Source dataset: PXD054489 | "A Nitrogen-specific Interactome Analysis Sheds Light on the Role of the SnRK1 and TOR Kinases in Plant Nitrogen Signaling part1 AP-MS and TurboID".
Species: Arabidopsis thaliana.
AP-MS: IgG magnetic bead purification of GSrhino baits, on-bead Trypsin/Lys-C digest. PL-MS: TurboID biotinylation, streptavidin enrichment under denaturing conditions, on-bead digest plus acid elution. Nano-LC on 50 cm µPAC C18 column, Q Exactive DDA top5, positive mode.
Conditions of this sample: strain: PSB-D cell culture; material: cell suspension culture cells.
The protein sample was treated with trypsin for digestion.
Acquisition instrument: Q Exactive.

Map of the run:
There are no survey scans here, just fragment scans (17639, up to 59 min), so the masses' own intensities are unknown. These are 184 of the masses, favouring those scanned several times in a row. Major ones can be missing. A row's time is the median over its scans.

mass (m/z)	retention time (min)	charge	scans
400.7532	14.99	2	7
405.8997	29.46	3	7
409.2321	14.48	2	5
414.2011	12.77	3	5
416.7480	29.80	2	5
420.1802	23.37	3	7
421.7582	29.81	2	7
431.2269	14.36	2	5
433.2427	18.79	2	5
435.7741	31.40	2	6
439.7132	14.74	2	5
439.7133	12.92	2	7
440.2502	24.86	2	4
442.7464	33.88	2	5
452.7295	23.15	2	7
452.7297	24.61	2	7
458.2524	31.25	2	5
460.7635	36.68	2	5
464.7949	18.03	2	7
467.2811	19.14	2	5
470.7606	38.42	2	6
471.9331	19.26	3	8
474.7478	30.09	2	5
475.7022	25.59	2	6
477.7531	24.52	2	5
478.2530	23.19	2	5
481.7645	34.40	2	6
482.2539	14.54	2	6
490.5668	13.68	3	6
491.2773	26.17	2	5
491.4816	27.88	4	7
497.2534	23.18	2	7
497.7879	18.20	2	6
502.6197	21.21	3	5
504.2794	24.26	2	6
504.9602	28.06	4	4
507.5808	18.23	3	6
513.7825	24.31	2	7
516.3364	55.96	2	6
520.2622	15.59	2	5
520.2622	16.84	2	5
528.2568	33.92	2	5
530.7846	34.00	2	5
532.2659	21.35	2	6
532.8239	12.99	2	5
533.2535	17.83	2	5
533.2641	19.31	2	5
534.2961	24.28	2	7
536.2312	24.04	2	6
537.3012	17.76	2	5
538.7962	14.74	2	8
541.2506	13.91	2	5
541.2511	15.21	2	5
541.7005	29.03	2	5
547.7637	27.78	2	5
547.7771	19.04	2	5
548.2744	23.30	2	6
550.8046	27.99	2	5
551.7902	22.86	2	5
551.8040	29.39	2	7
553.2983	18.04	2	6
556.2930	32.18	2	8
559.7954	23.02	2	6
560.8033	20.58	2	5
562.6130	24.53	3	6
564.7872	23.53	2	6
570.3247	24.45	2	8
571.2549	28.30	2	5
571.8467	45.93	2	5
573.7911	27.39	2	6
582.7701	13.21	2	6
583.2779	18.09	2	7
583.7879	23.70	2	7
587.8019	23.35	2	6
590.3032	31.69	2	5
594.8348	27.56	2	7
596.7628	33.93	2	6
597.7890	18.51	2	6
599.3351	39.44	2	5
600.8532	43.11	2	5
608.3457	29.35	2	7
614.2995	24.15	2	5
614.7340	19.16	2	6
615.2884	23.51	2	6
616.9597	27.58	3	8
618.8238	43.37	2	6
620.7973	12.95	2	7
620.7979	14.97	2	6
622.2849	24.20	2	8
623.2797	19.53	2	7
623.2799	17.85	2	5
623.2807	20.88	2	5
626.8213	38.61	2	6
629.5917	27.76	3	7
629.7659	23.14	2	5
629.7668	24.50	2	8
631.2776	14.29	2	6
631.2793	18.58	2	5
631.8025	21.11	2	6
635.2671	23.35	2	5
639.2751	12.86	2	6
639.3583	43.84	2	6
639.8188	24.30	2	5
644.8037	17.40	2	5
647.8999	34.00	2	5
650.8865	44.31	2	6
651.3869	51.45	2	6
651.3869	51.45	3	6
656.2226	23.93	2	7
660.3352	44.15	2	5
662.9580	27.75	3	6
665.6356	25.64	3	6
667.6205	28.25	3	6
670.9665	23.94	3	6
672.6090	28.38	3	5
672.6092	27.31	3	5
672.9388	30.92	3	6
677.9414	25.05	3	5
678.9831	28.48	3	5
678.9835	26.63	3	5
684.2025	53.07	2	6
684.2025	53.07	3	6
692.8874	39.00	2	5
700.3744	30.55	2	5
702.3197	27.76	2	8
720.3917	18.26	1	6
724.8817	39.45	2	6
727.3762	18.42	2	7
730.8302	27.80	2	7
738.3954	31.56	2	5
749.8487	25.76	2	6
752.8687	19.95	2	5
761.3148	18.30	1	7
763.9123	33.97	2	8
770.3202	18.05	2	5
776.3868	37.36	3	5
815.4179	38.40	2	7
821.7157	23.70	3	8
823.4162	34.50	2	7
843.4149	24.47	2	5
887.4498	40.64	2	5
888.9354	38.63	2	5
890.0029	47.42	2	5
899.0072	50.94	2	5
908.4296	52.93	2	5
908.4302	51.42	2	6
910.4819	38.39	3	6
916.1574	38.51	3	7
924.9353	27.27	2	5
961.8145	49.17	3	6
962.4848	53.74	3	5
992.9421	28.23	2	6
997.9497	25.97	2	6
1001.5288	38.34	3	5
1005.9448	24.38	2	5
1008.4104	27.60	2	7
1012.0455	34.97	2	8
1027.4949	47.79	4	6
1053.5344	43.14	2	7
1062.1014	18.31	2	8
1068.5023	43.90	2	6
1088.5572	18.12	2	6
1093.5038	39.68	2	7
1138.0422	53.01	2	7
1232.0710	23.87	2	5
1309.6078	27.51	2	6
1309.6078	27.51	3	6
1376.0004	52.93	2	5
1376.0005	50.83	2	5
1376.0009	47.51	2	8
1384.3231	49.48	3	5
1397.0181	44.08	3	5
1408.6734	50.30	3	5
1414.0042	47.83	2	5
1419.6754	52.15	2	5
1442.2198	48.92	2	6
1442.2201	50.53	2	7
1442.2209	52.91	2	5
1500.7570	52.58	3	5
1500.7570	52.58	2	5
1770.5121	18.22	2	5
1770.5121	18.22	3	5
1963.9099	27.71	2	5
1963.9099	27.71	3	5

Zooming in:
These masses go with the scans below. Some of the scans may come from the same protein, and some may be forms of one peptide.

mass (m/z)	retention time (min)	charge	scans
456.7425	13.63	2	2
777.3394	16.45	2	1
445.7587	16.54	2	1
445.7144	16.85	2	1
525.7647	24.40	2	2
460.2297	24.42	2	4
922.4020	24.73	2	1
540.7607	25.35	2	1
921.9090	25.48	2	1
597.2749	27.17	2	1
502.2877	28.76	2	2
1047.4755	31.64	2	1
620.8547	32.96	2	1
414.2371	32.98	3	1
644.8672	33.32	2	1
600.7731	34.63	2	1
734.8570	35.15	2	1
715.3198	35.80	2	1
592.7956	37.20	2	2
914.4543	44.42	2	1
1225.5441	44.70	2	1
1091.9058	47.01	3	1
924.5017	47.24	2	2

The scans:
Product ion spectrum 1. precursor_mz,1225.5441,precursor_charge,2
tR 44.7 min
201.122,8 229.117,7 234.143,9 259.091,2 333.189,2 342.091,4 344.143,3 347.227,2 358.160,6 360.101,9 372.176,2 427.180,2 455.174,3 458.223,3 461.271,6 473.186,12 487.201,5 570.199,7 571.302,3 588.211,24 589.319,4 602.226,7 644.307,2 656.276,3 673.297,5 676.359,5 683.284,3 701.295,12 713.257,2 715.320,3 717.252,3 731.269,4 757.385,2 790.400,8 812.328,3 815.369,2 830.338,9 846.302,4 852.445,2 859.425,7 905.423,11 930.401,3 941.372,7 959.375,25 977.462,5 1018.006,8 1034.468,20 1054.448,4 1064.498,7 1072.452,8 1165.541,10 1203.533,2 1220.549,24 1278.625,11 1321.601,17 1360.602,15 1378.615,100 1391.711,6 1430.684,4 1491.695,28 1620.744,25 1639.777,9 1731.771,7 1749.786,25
Proposed sequence: DIEDDIEEIGTWEDNSQNISK
Confidence: confident, 99%
Not ruled out: n/a
Marked peaks:
y12	1378.615
y13	1491.695
b8	959.375
y14	1620.744
y15	1749.786
y10	1220.549
b5	588.211
y9	1034.468
y11	1321.601
y12-18	1360.602
b6	701.295
b4	473.186
y8	905.423
int(EDD)	360.101
b7	830.338
y2	234.143
y7	790.400
a2	201.122
b9	1072.452
y15-18	1731.771
b5-18	570.199
b2	229.117
b8-18	941.372
b3	358.160
y4	461.271
int(DIEE)	487.201
a6	673.297
y6	676.359
b9-18	1054.448
int(EDD-18)	342.091
b7-18	812.328
int(DDI)	344.143
b4-18	455.174
b6-18	683.284
int(EE)	259.091
y10-17	1203.533
y3	347.227
int(IEE)	372.176

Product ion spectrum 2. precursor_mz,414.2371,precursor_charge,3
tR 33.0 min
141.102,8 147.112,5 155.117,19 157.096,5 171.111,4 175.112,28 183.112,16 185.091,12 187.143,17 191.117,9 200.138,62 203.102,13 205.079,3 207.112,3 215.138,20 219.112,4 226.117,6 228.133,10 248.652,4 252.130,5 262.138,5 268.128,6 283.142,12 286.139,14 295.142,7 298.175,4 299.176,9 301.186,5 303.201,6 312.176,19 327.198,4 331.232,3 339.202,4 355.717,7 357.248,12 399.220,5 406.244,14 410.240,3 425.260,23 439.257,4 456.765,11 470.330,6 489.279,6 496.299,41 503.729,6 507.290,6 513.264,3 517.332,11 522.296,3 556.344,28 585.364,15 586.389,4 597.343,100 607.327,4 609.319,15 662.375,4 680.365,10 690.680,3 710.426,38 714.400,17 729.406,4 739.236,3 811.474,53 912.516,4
Proposed sequence: NITTTITALHR
Confidence: confident, 99%
Not ruled out: n/a
Marked peaks:
y5	597.343
a2	200.138
y7	811.474
y4	496.299
y6	710.426
y3	425.260
int(IT)	215.138
y2	312.176
int(IT-28)	187.143
y7(2+)	406.244
int(TT)	203.102
int(TT-18)	185.091
y8(2+)	456.765
b2	228.133
y5(2+)	299.176
y6(2+)	355.717
y9(2+)	507.290
a3	301.186
y4(2+)	248.652
y8	912.516
b5-18	513.264

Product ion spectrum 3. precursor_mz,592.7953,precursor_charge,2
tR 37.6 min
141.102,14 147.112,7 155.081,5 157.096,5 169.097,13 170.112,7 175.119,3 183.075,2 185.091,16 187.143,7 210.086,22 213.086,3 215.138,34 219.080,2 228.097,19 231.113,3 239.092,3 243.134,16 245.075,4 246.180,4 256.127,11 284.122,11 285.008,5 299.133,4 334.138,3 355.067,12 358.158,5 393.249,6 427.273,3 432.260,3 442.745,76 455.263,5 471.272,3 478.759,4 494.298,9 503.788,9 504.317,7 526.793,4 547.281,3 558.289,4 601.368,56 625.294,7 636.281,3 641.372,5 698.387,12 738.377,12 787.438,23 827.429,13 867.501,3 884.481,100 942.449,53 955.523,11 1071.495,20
Proposed sequence: LEDEGFTFVK
Confidence: confident, 99%
Not ruled out: n/a
Marked peaks:
y8	942.449
a2	215.138
y9	1071.495
b2	243.134
y7	827.429
y6	698.387
y4	494.298
y1	147.112
y3	393.249
b3	358.158
y5	641.372
y2	246.180
int(EGF)	334.138

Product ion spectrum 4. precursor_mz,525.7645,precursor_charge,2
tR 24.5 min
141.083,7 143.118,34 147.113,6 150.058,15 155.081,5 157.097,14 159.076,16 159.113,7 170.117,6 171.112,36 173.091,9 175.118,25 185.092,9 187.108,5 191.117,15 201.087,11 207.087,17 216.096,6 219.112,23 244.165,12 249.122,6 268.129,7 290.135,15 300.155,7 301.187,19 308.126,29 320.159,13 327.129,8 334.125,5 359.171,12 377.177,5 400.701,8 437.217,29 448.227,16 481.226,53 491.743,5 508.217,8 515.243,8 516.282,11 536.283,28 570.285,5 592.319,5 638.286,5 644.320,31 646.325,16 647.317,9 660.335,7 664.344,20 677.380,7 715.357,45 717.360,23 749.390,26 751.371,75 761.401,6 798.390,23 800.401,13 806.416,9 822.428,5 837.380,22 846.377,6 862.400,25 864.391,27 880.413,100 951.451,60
Proposed sequence: VAESQVFDR
Confidence: confident, 99%
Not ruled out: n/a
Marked peaks:
y7	880.413
y6	751.371
y8	951.451
b2	171.112
a2	143.118
y3	437.217
y4	536.283
y1	175.118
y7-18	862.400
y5	664.344
y5-18	646.325
int(AE)	201.087
y5-17	647.317
int(AE-28)	173.091
b5	515.243
b3	300.155
int(SQ)	216.096

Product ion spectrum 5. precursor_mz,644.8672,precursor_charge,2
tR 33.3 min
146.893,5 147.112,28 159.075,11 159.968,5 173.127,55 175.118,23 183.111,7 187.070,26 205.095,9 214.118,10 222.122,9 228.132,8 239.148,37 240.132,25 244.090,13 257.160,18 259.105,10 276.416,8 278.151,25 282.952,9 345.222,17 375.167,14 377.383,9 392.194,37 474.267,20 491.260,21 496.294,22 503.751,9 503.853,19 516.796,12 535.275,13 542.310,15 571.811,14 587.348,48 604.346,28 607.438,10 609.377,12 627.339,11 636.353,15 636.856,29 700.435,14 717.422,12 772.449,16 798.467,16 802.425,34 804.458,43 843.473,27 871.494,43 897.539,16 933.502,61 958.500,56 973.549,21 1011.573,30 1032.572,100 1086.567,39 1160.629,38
Proposed sequence: KQVESILVNMK
Confidence: confident, 99%
Not ruled out: n/a
Marked peaks:
y9	1032.572
y8	933.502
y7	804.458
y10	1160.629
y3	392.194
b2-18	239.148
b9	1011.573
y5	604.346
y1	147.112
y2	278.151
b2-17	240.132
y4	491.260
b2	257.160
b7	798.467
b8	897.539
precursor-17(2+)	636.353
b10(2+)	571.811
y3-17	375.167
y9(2+)	516.796
y6	717.422
int(VN)	214.118
int(QV)	228.132
Looks chimeric with: SIQDAYIHAIR, charge 2, m/z 643.84; its peaks: y1 175.118, y4 496.294, y5 609.377, y7 843.473, y8 958.500, y9 1086.567

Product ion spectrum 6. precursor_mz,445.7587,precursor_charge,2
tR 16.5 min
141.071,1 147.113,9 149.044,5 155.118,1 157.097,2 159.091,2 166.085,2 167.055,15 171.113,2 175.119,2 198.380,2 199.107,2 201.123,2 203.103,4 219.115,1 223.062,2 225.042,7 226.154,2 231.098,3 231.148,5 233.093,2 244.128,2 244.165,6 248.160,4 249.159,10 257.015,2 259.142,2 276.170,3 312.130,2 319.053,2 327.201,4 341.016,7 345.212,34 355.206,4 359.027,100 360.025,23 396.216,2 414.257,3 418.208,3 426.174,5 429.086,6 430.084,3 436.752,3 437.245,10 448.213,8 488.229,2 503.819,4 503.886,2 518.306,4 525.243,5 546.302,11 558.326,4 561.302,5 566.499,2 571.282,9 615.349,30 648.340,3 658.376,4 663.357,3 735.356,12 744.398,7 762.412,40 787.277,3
Proposed sequence: KFGGGVPTK
Confidence: confident, 99%
Not ruled out: n/a
Marked peaks:
y8	762.412
y3	345.212
y7	615.349
b6	546.302
precursor-17(2+)	437.245
y1	147.113
b8	744.398
y2	248.160
y3-18	327.201
y6	558.326
a6	518.306
b2	276.170
precursor-18(2+)	436.752
b2-17	259.142

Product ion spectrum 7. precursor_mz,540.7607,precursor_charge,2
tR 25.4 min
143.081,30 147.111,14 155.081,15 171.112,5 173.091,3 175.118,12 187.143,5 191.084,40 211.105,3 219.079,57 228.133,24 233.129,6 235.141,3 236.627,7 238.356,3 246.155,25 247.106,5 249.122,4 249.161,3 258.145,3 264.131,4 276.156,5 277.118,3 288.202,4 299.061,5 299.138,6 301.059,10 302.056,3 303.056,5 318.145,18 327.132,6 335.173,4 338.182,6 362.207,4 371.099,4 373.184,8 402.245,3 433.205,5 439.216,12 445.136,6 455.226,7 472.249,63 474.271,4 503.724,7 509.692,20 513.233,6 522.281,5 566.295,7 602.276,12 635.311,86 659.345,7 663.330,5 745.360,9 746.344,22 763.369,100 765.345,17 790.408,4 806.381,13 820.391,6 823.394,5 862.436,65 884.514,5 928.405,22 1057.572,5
Proposed sequence: SMVQYPEAR
Confidence: confident, 99%
Not ruled out: n/a
Marked peaks:
y6	763.369
y5	635.311
y7	862.436
y4	472.249
b2	219.079
a2	191.084
y2	246.155
int(VQ)	228.133
y6-17	746.344
b3	318.145
y1	175.118
y6-18	745.360
y6-18(2+)	373.184
y4-17	455.226
y4(2+)	236.627

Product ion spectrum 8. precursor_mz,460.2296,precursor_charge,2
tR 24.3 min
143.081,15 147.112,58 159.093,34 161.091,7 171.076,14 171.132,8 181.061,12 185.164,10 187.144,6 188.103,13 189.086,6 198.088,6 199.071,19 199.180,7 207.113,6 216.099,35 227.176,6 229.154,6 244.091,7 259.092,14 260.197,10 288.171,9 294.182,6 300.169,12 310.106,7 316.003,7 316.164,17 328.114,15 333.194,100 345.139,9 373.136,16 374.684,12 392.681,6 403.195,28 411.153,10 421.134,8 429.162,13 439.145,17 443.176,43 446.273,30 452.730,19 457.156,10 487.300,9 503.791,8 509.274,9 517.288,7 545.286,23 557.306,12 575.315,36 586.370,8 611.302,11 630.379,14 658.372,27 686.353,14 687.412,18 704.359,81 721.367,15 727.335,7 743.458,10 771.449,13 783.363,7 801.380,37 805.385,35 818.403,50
Proposed sequence: TNEEIWK
Confidence: confident, 99%
Not ruled out: n/a
Marked peaks:
y2	333.194
y5	704.359
y1	147.112
y6	818.403
y6-17	801.380
y4	575.315
b2	216.099
W immonium	159.093
y3	446.273
b2-17	199.071
y2-17	316.164
int(NEE)	373.136
b3-17	328.114
int(EE)	259.092
y5-18	686.353
a2	188.103
int(IW)	300.169
y4-18	557.306
b4-17	457.156
b3	345.139
int(NE)	244.091
b2-18	198.088

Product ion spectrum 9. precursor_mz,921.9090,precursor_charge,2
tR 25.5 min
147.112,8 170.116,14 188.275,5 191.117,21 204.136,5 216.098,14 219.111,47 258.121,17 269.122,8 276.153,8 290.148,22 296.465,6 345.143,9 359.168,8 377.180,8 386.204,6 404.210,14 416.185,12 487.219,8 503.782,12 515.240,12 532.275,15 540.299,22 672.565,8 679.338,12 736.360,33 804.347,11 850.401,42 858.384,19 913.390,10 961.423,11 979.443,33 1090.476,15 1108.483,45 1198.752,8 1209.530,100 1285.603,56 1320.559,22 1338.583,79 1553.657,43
Proposed sequence: FAASQETEENGFQQEK
Confidence: confident, 99%
Not ruled out: n/a
Marked peaks:
y10	1209.530
y11	1338.583
b2	219.111
y9	1108.483
y13	1553.657
y7	850.401
y6	736.360
y8	979.443
y11-18	1320.559
b3	290.148
a2	191.117
y4	532.275
y9-18	1090.476
int(SQ)	216.098
y3	404.210
y4-17	515.240
y5	679.338
y8-18	961.423
y14-17(2+)	804.347
precursor-17(2+)	913.390
y1	147.112
b4-18	359.168
b4	377.180
y2	276.153
y3-18	386.204

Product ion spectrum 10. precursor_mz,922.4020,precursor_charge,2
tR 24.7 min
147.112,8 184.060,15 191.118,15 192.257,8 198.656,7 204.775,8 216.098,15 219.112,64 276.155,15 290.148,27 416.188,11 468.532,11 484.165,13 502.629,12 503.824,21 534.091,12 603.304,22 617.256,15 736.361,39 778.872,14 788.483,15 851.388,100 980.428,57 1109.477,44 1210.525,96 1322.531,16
Compared with scan 9, this peptide measures about 0.99 Da heavier. Recurring here: scan 9's b2, b3, y1, y2 and y6. Shifted by that mass: that scan's y7 to 851.388, y8 to 980.428, y9 to 1109.477, y10 to 1210.525.
Proposed sequence: FAASQETEEN(+0.98)GFQQEK
Confidence: confident, 98%
Not ruled out: n/a
Marked peaks:
y7	851.388
y10	1210.525
b2	219.112
y8	980.428
y9	1109.477
y6	736.361
b3	290.148
y11-17	1322.531
b6-17	617.256
a2	191.118
y2	276.155
int(SQ)	216.098
y1	147.112

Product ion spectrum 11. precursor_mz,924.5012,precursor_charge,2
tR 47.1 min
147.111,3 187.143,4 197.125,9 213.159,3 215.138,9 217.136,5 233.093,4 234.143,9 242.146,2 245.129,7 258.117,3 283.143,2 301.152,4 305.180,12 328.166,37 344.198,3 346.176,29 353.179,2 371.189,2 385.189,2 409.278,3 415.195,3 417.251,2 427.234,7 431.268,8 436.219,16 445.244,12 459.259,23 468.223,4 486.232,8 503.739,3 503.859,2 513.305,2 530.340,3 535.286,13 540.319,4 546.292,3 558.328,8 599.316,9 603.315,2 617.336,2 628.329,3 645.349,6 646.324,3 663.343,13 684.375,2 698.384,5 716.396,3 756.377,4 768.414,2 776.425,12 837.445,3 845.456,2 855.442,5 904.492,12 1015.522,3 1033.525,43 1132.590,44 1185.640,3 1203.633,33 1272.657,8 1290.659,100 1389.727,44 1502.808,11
Proposed sequence: LTMLVSAVEQLQVMASK
Confidence: confident, 99%
Not ruled out: n/a
Marked peaks:
y12	1290.659
y10	1132.590
y13	1389.727
y9	1033.525
b3-18	328.166
y11	1203.633
b3	346.176
b4	459.259
y4	436.219
y5	535.286
y6	663.343
y8	904.492
int(TMLV)	445.244
y7	776.425
y3	305.180
y14	1502.808
y2	234.143
b2	215.138
b2-18	197.125
y12-18	1272.657
a4	431.268
b5	558.328
int(ML)	245.129
int(ML-28)	217.136
b7-18	698.384
int(TM)	233.093
a2	187.143
b5-18	540.319
b7	716.396
int(MLV)	344.198
int(LV)	213.159
y1	147.111
b11	1185.640
y9-18	1015.522
int(EQL-18)	353.179
int(EQL)	371.189
int(QL)	242.146

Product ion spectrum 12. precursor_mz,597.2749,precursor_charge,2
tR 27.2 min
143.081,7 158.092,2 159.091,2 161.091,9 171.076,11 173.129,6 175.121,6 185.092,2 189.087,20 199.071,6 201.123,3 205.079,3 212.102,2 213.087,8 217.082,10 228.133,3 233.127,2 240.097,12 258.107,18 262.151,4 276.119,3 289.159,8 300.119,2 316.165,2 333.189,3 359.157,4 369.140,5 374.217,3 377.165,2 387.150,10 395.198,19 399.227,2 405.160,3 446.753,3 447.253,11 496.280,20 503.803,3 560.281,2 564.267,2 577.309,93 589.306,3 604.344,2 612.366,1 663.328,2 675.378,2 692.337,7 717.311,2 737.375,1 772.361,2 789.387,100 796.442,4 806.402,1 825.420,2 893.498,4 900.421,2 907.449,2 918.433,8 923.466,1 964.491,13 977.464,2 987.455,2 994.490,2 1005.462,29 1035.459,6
Proposed sequence: STSEPDPFASR
Confidence: confident, 99%
Not ruled out: n/a
Marked peaks:
y7	789.387
y5	577.309
y9	1005.462
b2	189.087
y7(2+)	395.198
b3-18	258.107
b2-18	171.076
int(SE)	217.082
b4-18	387.150
a2	161.091
int(PD)	213.087
y8	918.433
y5(2+)	289.159
y6	692.337
int(SE-18)	199.071
y1	175.121
y2	262.151
b3	276.119
b4	405.160
y3	333.189
a4	377.165
y1-17	158.092
y3-17	316.165
int(PD-28)	185.092
y9-18	987.455
y5-17	560.281
y7-17	772.361
y8-18	900.421

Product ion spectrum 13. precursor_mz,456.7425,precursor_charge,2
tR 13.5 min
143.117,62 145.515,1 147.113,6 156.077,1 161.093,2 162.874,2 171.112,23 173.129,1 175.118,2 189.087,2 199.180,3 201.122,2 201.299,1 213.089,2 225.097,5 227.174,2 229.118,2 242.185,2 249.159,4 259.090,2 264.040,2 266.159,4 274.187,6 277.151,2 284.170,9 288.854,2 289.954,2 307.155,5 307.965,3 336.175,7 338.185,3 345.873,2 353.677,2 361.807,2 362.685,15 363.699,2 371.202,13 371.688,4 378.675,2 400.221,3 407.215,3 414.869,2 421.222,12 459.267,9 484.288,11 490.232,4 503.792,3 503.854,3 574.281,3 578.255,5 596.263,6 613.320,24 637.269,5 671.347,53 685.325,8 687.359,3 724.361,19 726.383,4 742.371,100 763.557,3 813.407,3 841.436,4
Proposed sequence: AVEELSHK
Confidence: confident, 99%
Not ruled out: n/a
Marked peaks:
y6	742.371
a2	143.117
b2	171.112
y6-18	724.361
y6-18(2+)	362.685
y3	371.202
y7(2+)	421.222
y4	484.288
y2	284.170
y1	147.113
int(SH)	225.097
y2-18	266.159
y6(2+)	371.688
y7	841.436
int(LS)	201.122
int(EE)	259.090
int(VE)	229.118
int(LS-28)	173.129

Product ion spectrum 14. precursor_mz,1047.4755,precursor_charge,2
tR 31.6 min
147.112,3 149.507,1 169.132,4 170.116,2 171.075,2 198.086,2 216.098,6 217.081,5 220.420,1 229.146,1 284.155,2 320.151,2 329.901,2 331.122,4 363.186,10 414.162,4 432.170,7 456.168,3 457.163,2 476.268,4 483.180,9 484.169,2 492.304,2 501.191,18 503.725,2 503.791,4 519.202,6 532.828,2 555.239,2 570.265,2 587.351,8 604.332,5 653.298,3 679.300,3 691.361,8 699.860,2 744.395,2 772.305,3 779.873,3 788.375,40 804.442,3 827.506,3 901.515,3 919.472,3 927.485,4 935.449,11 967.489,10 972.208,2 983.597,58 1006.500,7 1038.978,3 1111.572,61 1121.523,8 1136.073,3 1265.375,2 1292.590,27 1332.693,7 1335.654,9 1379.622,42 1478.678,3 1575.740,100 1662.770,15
Proposed sequence: SENTSPVSGNDSDLSQLSEK
Confidence: confident, 99%
Not ruled out: n/a
Marked peaks:
y15	1575.740
y13	1379.622
y15(2+)	788.375
y12	1292.590
b5-18	501.191
y16	1662.770
y3	363.186
y6	691.361
y10	1121.523
b4	432.170
y9	1006.500
int(NT)	216.098
b5	519.202
y5	604.332
b2	217.081
b4-18	414.162
y4	476.268
b3	331.122
y7	804.442
y8	919.472
y14	1478.678
y1	147.112
int(NT-18)	198.086

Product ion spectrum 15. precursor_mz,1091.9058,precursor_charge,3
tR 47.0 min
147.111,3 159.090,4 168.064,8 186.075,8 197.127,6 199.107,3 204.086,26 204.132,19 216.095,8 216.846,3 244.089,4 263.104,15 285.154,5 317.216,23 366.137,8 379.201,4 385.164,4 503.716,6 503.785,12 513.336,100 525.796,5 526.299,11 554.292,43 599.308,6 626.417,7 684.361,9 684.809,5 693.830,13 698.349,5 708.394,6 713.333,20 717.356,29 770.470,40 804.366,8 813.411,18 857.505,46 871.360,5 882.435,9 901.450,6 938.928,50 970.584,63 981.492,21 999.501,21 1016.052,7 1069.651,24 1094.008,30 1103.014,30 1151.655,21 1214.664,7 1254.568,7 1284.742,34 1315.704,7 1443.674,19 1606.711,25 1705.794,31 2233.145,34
Proposed sequence: VPWSTLESVGDQSGYVNGINTVLSGSIPVLGK
Confidence: probable, 95%
Not ruled out: n/a
Marked peaks:
y5	513.336
y10	970.584
y9	857.505
y8	770.470
y13	1284.742
b16	1705.794
b15	1606.711
y11	1069.651
y3	317.216
b9-18	981.492
b9	999.501
b14	1443.674
y2	204.132
b7	813.411
b8-18	882.435
b6	684.361
int(QS)	216.095
y6	626.417
b2	197.127
int(NGI)	285.154
W immonium	159.090
int(DQ)	244.089
y1	147.111

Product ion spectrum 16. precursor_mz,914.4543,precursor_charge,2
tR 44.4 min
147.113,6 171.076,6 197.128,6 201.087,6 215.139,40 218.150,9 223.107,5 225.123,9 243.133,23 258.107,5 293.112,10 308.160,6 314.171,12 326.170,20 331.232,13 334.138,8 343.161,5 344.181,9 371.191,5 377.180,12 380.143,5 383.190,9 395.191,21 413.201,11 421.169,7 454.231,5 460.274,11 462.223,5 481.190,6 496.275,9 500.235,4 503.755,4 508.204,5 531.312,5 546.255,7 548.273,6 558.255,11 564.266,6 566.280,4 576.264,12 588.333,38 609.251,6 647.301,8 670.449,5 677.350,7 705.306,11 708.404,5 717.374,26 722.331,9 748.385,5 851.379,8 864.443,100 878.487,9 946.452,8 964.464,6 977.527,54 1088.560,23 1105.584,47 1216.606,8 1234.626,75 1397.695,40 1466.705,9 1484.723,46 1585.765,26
Proposed sequence: ELTSYEQIFEGAELAK
Confidence: confident, 99%
Not ruled out: n/a
Marked peaks:
y8	864.443
y11	1234.626
y9	977.527
y10	1105.584
y13	1484.723
a2	215.139
y12	1397.695
y6	588.333
y14	1585.765
y7	717.374
y10-17	1088.560
b2	243.133
b3-18	326.170
y3	331.232
b5-18	576.264
int(AEL)	314.171
b4-18	413.201
b6-18	705.306
y4	460.274
int(YE)	293.112
b3	344.181
b2-18	225.123
y2	218.150
y13-18	1466.705
int(FEG)	334.138
b7	851.379
y11-18	1216.606
b8-18	946.452
int(YEQ)	421.169
b8	964.464
int(TSYE)	481.190
int(AE)	201.087
y1	147.113
int(EQ)	258.107
int(SYEQ)	508.204
y5	531.312
int(SYE)	380.143
int(EQI)	371.191

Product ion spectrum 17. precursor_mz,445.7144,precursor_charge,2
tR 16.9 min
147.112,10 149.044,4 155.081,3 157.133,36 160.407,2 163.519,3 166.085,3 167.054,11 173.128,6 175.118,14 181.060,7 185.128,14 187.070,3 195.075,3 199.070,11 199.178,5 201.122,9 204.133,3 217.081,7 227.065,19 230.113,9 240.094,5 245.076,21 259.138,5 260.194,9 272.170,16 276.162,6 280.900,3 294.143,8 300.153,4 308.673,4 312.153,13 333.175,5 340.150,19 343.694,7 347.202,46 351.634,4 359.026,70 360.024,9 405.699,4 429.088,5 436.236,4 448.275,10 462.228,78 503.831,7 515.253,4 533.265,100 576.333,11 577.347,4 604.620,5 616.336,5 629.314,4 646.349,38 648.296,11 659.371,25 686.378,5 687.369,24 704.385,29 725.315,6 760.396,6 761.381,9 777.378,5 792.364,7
Proposed sequence: EDLADATR
Confidence: confident, 99%
Not ruled out: n/a
Marked peaks:
y5	533.265
y4	462.228
y3	347.202
y6	646.349
int(LA-28)	157.133
b2	245.076
b3-18	340.150
b2-18	227.065
y1	175.118
int(LA)	185.128
y7	761.381
a2	217.081
y2	276.162
y2-17	259.138
y5-18	515.253
int(DLA)	300.153
int(AD)	187.070

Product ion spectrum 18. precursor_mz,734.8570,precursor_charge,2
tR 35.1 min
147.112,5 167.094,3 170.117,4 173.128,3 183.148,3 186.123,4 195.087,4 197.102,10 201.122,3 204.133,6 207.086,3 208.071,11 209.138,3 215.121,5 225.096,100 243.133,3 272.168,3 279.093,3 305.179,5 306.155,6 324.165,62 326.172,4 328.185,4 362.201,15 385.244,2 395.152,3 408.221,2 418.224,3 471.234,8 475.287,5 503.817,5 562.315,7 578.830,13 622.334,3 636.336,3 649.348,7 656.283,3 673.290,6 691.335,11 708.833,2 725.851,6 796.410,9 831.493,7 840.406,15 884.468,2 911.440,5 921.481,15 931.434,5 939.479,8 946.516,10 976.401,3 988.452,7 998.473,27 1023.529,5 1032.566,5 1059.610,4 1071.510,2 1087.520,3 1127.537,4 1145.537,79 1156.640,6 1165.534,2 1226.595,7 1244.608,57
Proposed sequence: SHVFSDFSSLGTGK
Confidence: confident, 99%
Not ruled out: n/a
Marked peaks:
b2	225.096
y11	1145.537
b3	324.165
y12	1244.608
y10	998.473
y4	362.201
y13(2+)	691.335
a2	197.102
y8	796.410
b4	471.234
y12-18	1226.595
y6	562.315
y7	649.348
b6	673.290
precursor-18(2+)	725.851
b3-18	306.155
y2	204.133
y9	911.440
y3	305.179
y1	147.112
y5	475.287
y11-18	1127.537
y2-18	186.123
b2-18	207.086
b9-18	976.401
int(SL-28)	173.128
int(SL)	201.122

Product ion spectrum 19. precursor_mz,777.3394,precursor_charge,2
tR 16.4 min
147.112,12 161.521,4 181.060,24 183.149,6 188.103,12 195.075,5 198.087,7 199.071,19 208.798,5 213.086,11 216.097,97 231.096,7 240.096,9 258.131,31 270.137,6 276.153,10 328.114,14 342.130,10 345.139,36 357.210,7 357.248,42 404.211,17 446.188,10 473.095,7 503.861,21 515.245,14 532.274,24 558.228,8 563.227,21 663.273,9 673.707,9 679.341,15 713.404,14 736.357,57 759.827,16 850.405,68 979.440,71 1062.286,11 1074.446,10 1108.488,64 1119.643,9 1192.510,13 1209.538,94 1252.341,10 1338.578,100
Relative to scan 9, the neutral mass is about 289.14 Da lighter. Recurring here: scan 9's y4, y5, y6, y7, y8, y9, y10 and y11.
Proposed sequence: SQETEENGFQQEK
Confidence: confident, 99%
Not ruled out: n/a
Marked peaks:
y11	1338.578
b2	216.097
y10	1209.538
y8	979.440
y7	850.405
y9	1108.488
y6	736.357
b3	345.139
y4	532.274
b2-17	199.071
y3	404.211
y5	679.341
y4-17	515.245
b3-17	328.114
y10-17	1192.510
a2	188.103
y1	147.112
int(ET-18)	213.086
b4	446.188
y2	276.153
b2-18	198.087
int(ET)	231.096

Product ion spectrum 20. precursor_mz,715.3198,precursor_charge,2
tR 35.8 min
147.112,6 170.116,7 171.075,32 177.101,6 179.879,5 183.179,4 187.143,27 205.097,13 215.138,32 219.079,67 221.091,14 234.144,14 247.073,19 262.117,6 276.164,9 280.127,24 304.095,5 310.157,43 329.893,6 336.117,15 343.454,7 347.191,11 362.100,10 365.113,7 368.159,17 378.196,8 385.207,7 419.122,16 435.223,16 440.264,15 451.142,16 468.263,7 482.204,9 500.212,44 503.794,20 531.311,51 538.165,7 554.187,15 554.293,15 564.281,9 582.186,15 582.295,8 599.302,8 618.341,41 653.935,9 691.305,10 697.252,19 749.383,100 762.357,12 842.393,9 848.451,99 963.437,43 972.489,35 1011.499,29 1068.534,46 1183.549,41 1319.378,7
Proposed sequence: DMDGYVMSPSLSK
Confidence: confident, 99%
Not ruled out: n/a
Marked peaks:
y7	749.383
y8	848.451
a2	219.079
y5	531.311
y10	1068.534
y6	618.341
y11	1183.549
b2	247.073
b4	419.122
a5	554.187
int(DGY)	336.117
b5	582.186
int(GY)	221.091
y2	234.144
b3	362.100
int(SPSL)	385.207
y1	147.112
int(MDG)	304.095

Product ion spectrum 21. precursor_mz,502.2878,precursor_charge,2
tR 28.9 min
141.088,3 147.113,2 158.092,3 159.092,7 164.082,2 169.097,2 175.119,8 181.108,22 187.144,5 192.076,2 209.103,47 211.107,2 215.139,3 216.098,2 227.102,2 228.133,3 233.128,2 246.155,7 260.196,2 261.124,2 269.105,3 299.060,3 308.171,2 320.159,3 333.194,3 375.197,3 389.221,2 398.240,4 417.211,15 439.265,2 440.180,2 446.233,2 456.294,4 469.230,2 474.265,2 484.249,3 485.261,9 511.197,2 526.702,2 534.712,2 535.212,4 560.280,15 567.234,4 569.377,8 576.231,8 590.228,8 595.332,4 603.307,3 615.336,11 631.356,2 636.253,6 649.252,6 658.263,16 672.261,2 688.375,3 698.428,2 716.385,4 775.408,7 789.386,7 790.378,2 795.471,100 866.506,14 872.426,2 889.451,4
Proposed sequence: HAPELPLAR
Confidence: confident, 99%
Not ruled out: n/a
Marked peaks:
y7	795.471
b2	209.103
a2	181.108
y8	866.506
y5	569.377
y1	175.119
y2	246.155
y7(2+)	398.240
y4	456.294
y1-17	158.092
y6	698.428
int(PE)	227.102
y4-17	439.265
int(AP)	169.097

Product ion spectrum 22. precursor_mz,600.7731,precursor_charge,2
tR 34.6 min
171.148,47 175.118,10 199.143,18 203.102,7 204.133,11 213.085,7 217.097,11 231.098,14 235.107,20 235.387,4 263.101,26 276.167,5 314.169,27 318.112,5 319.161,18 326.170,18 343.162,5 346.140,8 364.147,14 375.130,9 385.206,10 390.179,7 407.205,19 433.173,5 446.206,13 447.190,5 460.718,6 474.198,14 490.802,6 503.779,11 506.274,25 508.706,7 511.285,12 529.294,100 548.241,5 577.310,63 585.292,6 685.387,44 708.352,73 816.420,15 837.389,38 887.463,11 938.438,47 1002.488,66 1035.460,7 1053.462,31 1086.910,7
Proposed sequence: FDTEMAVMTR
Confidence: confident, 99%
Not ruled out: n/a
Marked peaks:
y6	708.352
y5	577.310
y8	938.438
y7	837.389
y9	1053.462
b2	263.101
y4	506.274
a2	235.107
y3	407.205
int(TE)	231.098
b3	364.147
y1	175.118
b3-18	346.140
y3-17	390.179
y9-18	1035.460
int(TE-28)	203.102
int(TE-18)	213.085
y8-18(2+)	460.718
y2	276.167
int(TEMA)	433.173
Looks chimeric with: VVDAMGVPIDGK, charge 2, m/z 600.82; its peaks: b2 199.143, y2 204.133, b3 314.169, y3 319.161, b4 385.206, y5 529.294, y7 685.387, y8 816.420, y9 887.463, y10 1002.488

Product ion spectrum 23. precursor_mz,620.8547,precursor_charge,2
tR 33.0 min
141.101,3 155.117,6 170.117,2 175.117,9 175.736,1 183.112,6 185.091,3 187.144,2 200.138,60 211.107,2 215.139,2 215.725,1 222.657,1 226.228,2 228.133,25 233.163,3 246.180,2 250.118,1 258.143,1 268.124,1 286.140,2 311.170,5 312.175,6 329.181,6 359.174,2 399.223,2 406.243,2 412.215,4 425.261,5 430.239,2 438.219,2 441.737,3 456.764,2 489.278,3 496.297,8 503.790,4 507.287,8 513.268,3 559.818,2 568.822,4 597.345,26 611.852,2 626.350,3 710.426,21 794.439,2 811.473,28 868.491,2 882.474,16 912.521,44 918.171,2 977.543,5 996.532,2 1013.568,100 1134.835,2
Same neutral mass as scan 2, in a different charge state and at about the same time. Recurring here: that scan's y4, y5, y6, y7, y7(2+), y8, y8(2+) and y9(2+).
Proposed sequence: NITTTITALHR
Confidence: confident, 99%
Not ruled out: n/a
Marked peaks:
y9	1013.568
a2	200.138
y8	912.521
y7	811.473
y5	597.345
b2	228.133
y6	710.426
y1	175.117
y9(2+)	507.287
y4	496.297
y2	312.175
b3	329.181
y3	425.261
b3-18	311.170
b4-18	412.215
b5-18	513.268
b6-18	626.350
y7-17	794.439
int(IT)	215.139
y8(2+)	456.764
y9-17	996.532
precursor-18(2+)	611.852
y7(2+)	406.243
int(IT-28)	187.144
b2-17	211.107

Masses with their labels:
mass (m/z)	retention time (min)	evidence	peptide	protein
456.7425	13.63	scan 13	AVEELSHK	VPS53
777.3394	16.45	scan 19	SQETEENGFQQEK	VPS53
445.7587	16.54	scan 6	KFGGGVPTK	VPS53
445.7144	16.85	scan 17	EDLADATR	VPS53
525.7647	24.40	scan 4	VAESQVFDR	CAMTA3
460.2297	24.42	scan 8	TNEEIWK	VPS53
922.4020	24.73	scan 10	FAASQETEEN(+0.98)GFQQEK	VPS53
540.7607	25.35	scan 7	SMVQYPEAR	CAMTA3 (or a close relative)
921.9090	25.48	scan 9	FAASQETEENGFQQEK	VPS53
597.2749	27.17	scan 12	STSEPDPFASR	Calcium-binding EF hand family protein (A0A654ECX6)
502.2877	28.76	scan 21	HAPELPLAR	KINB2
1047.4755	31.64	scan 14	SENTSPVSGNDSDLSQLSEK	CAMTA3
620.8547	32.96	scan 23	NITTTITALHR	VPS53
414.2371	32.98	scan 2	NITTTITALHR	VPS53
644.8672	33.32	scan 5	KQVESILVNMK	VPS53
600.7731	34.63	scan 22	FDTEMAVMTR	VPS53
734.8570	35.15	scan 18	SHVFSDFSSLGTGK	VPS53
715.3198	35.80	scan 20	DMDGYVMSPSLSK	CAMTA3
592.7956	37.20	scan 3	LEDEGFTFVK	Calcium-binding EF hand family protein (A0A654ECX6)
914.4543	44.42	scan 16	ELTSYEQIFEGAELAK	VPS53
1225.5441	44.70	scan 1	DIEDDIEEIGTWEDNSQNISK	VPS53
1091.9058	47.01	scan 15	VPWSTLESVGDQSGYVNGINTVLSGSIPVLGK	VPS53
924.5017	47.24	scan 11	LTMLVSAVEQLQVMASK	VPS53

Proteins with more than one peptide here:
- Scans 1, 2, 5, 6, 8, 9, 10, 11, 13, 15, 16, 17, 18, 19, 22 and 23: 14 peptides of Vacuolar protein sorting-associated protein 53 A (VPS53, Q0WQF4). These scans cover residues 57-72, 103-130, 175-188, 225-240, 257-263, 285-295, 320-349, 358-373 and 572-613 of its 828 residues.
- Scans 3 and 12: 2 peptides of Calcium-binding EF hand family protein (AN1_LOCUS2300, A0A654ECX6). These scans cover residues 801-810 and 1154-1164 of its 1248 residues.
- Scans 4, 7, 14 and 20: 4 peptides of Calmodulin-binding transcription activator 3 (CAMTA3, Q8GSA7). These scans cover residues 447-459, 552-560, 583-602 and 964-972 of its 1032 residues. 1 of the peptides could also come from a close relative.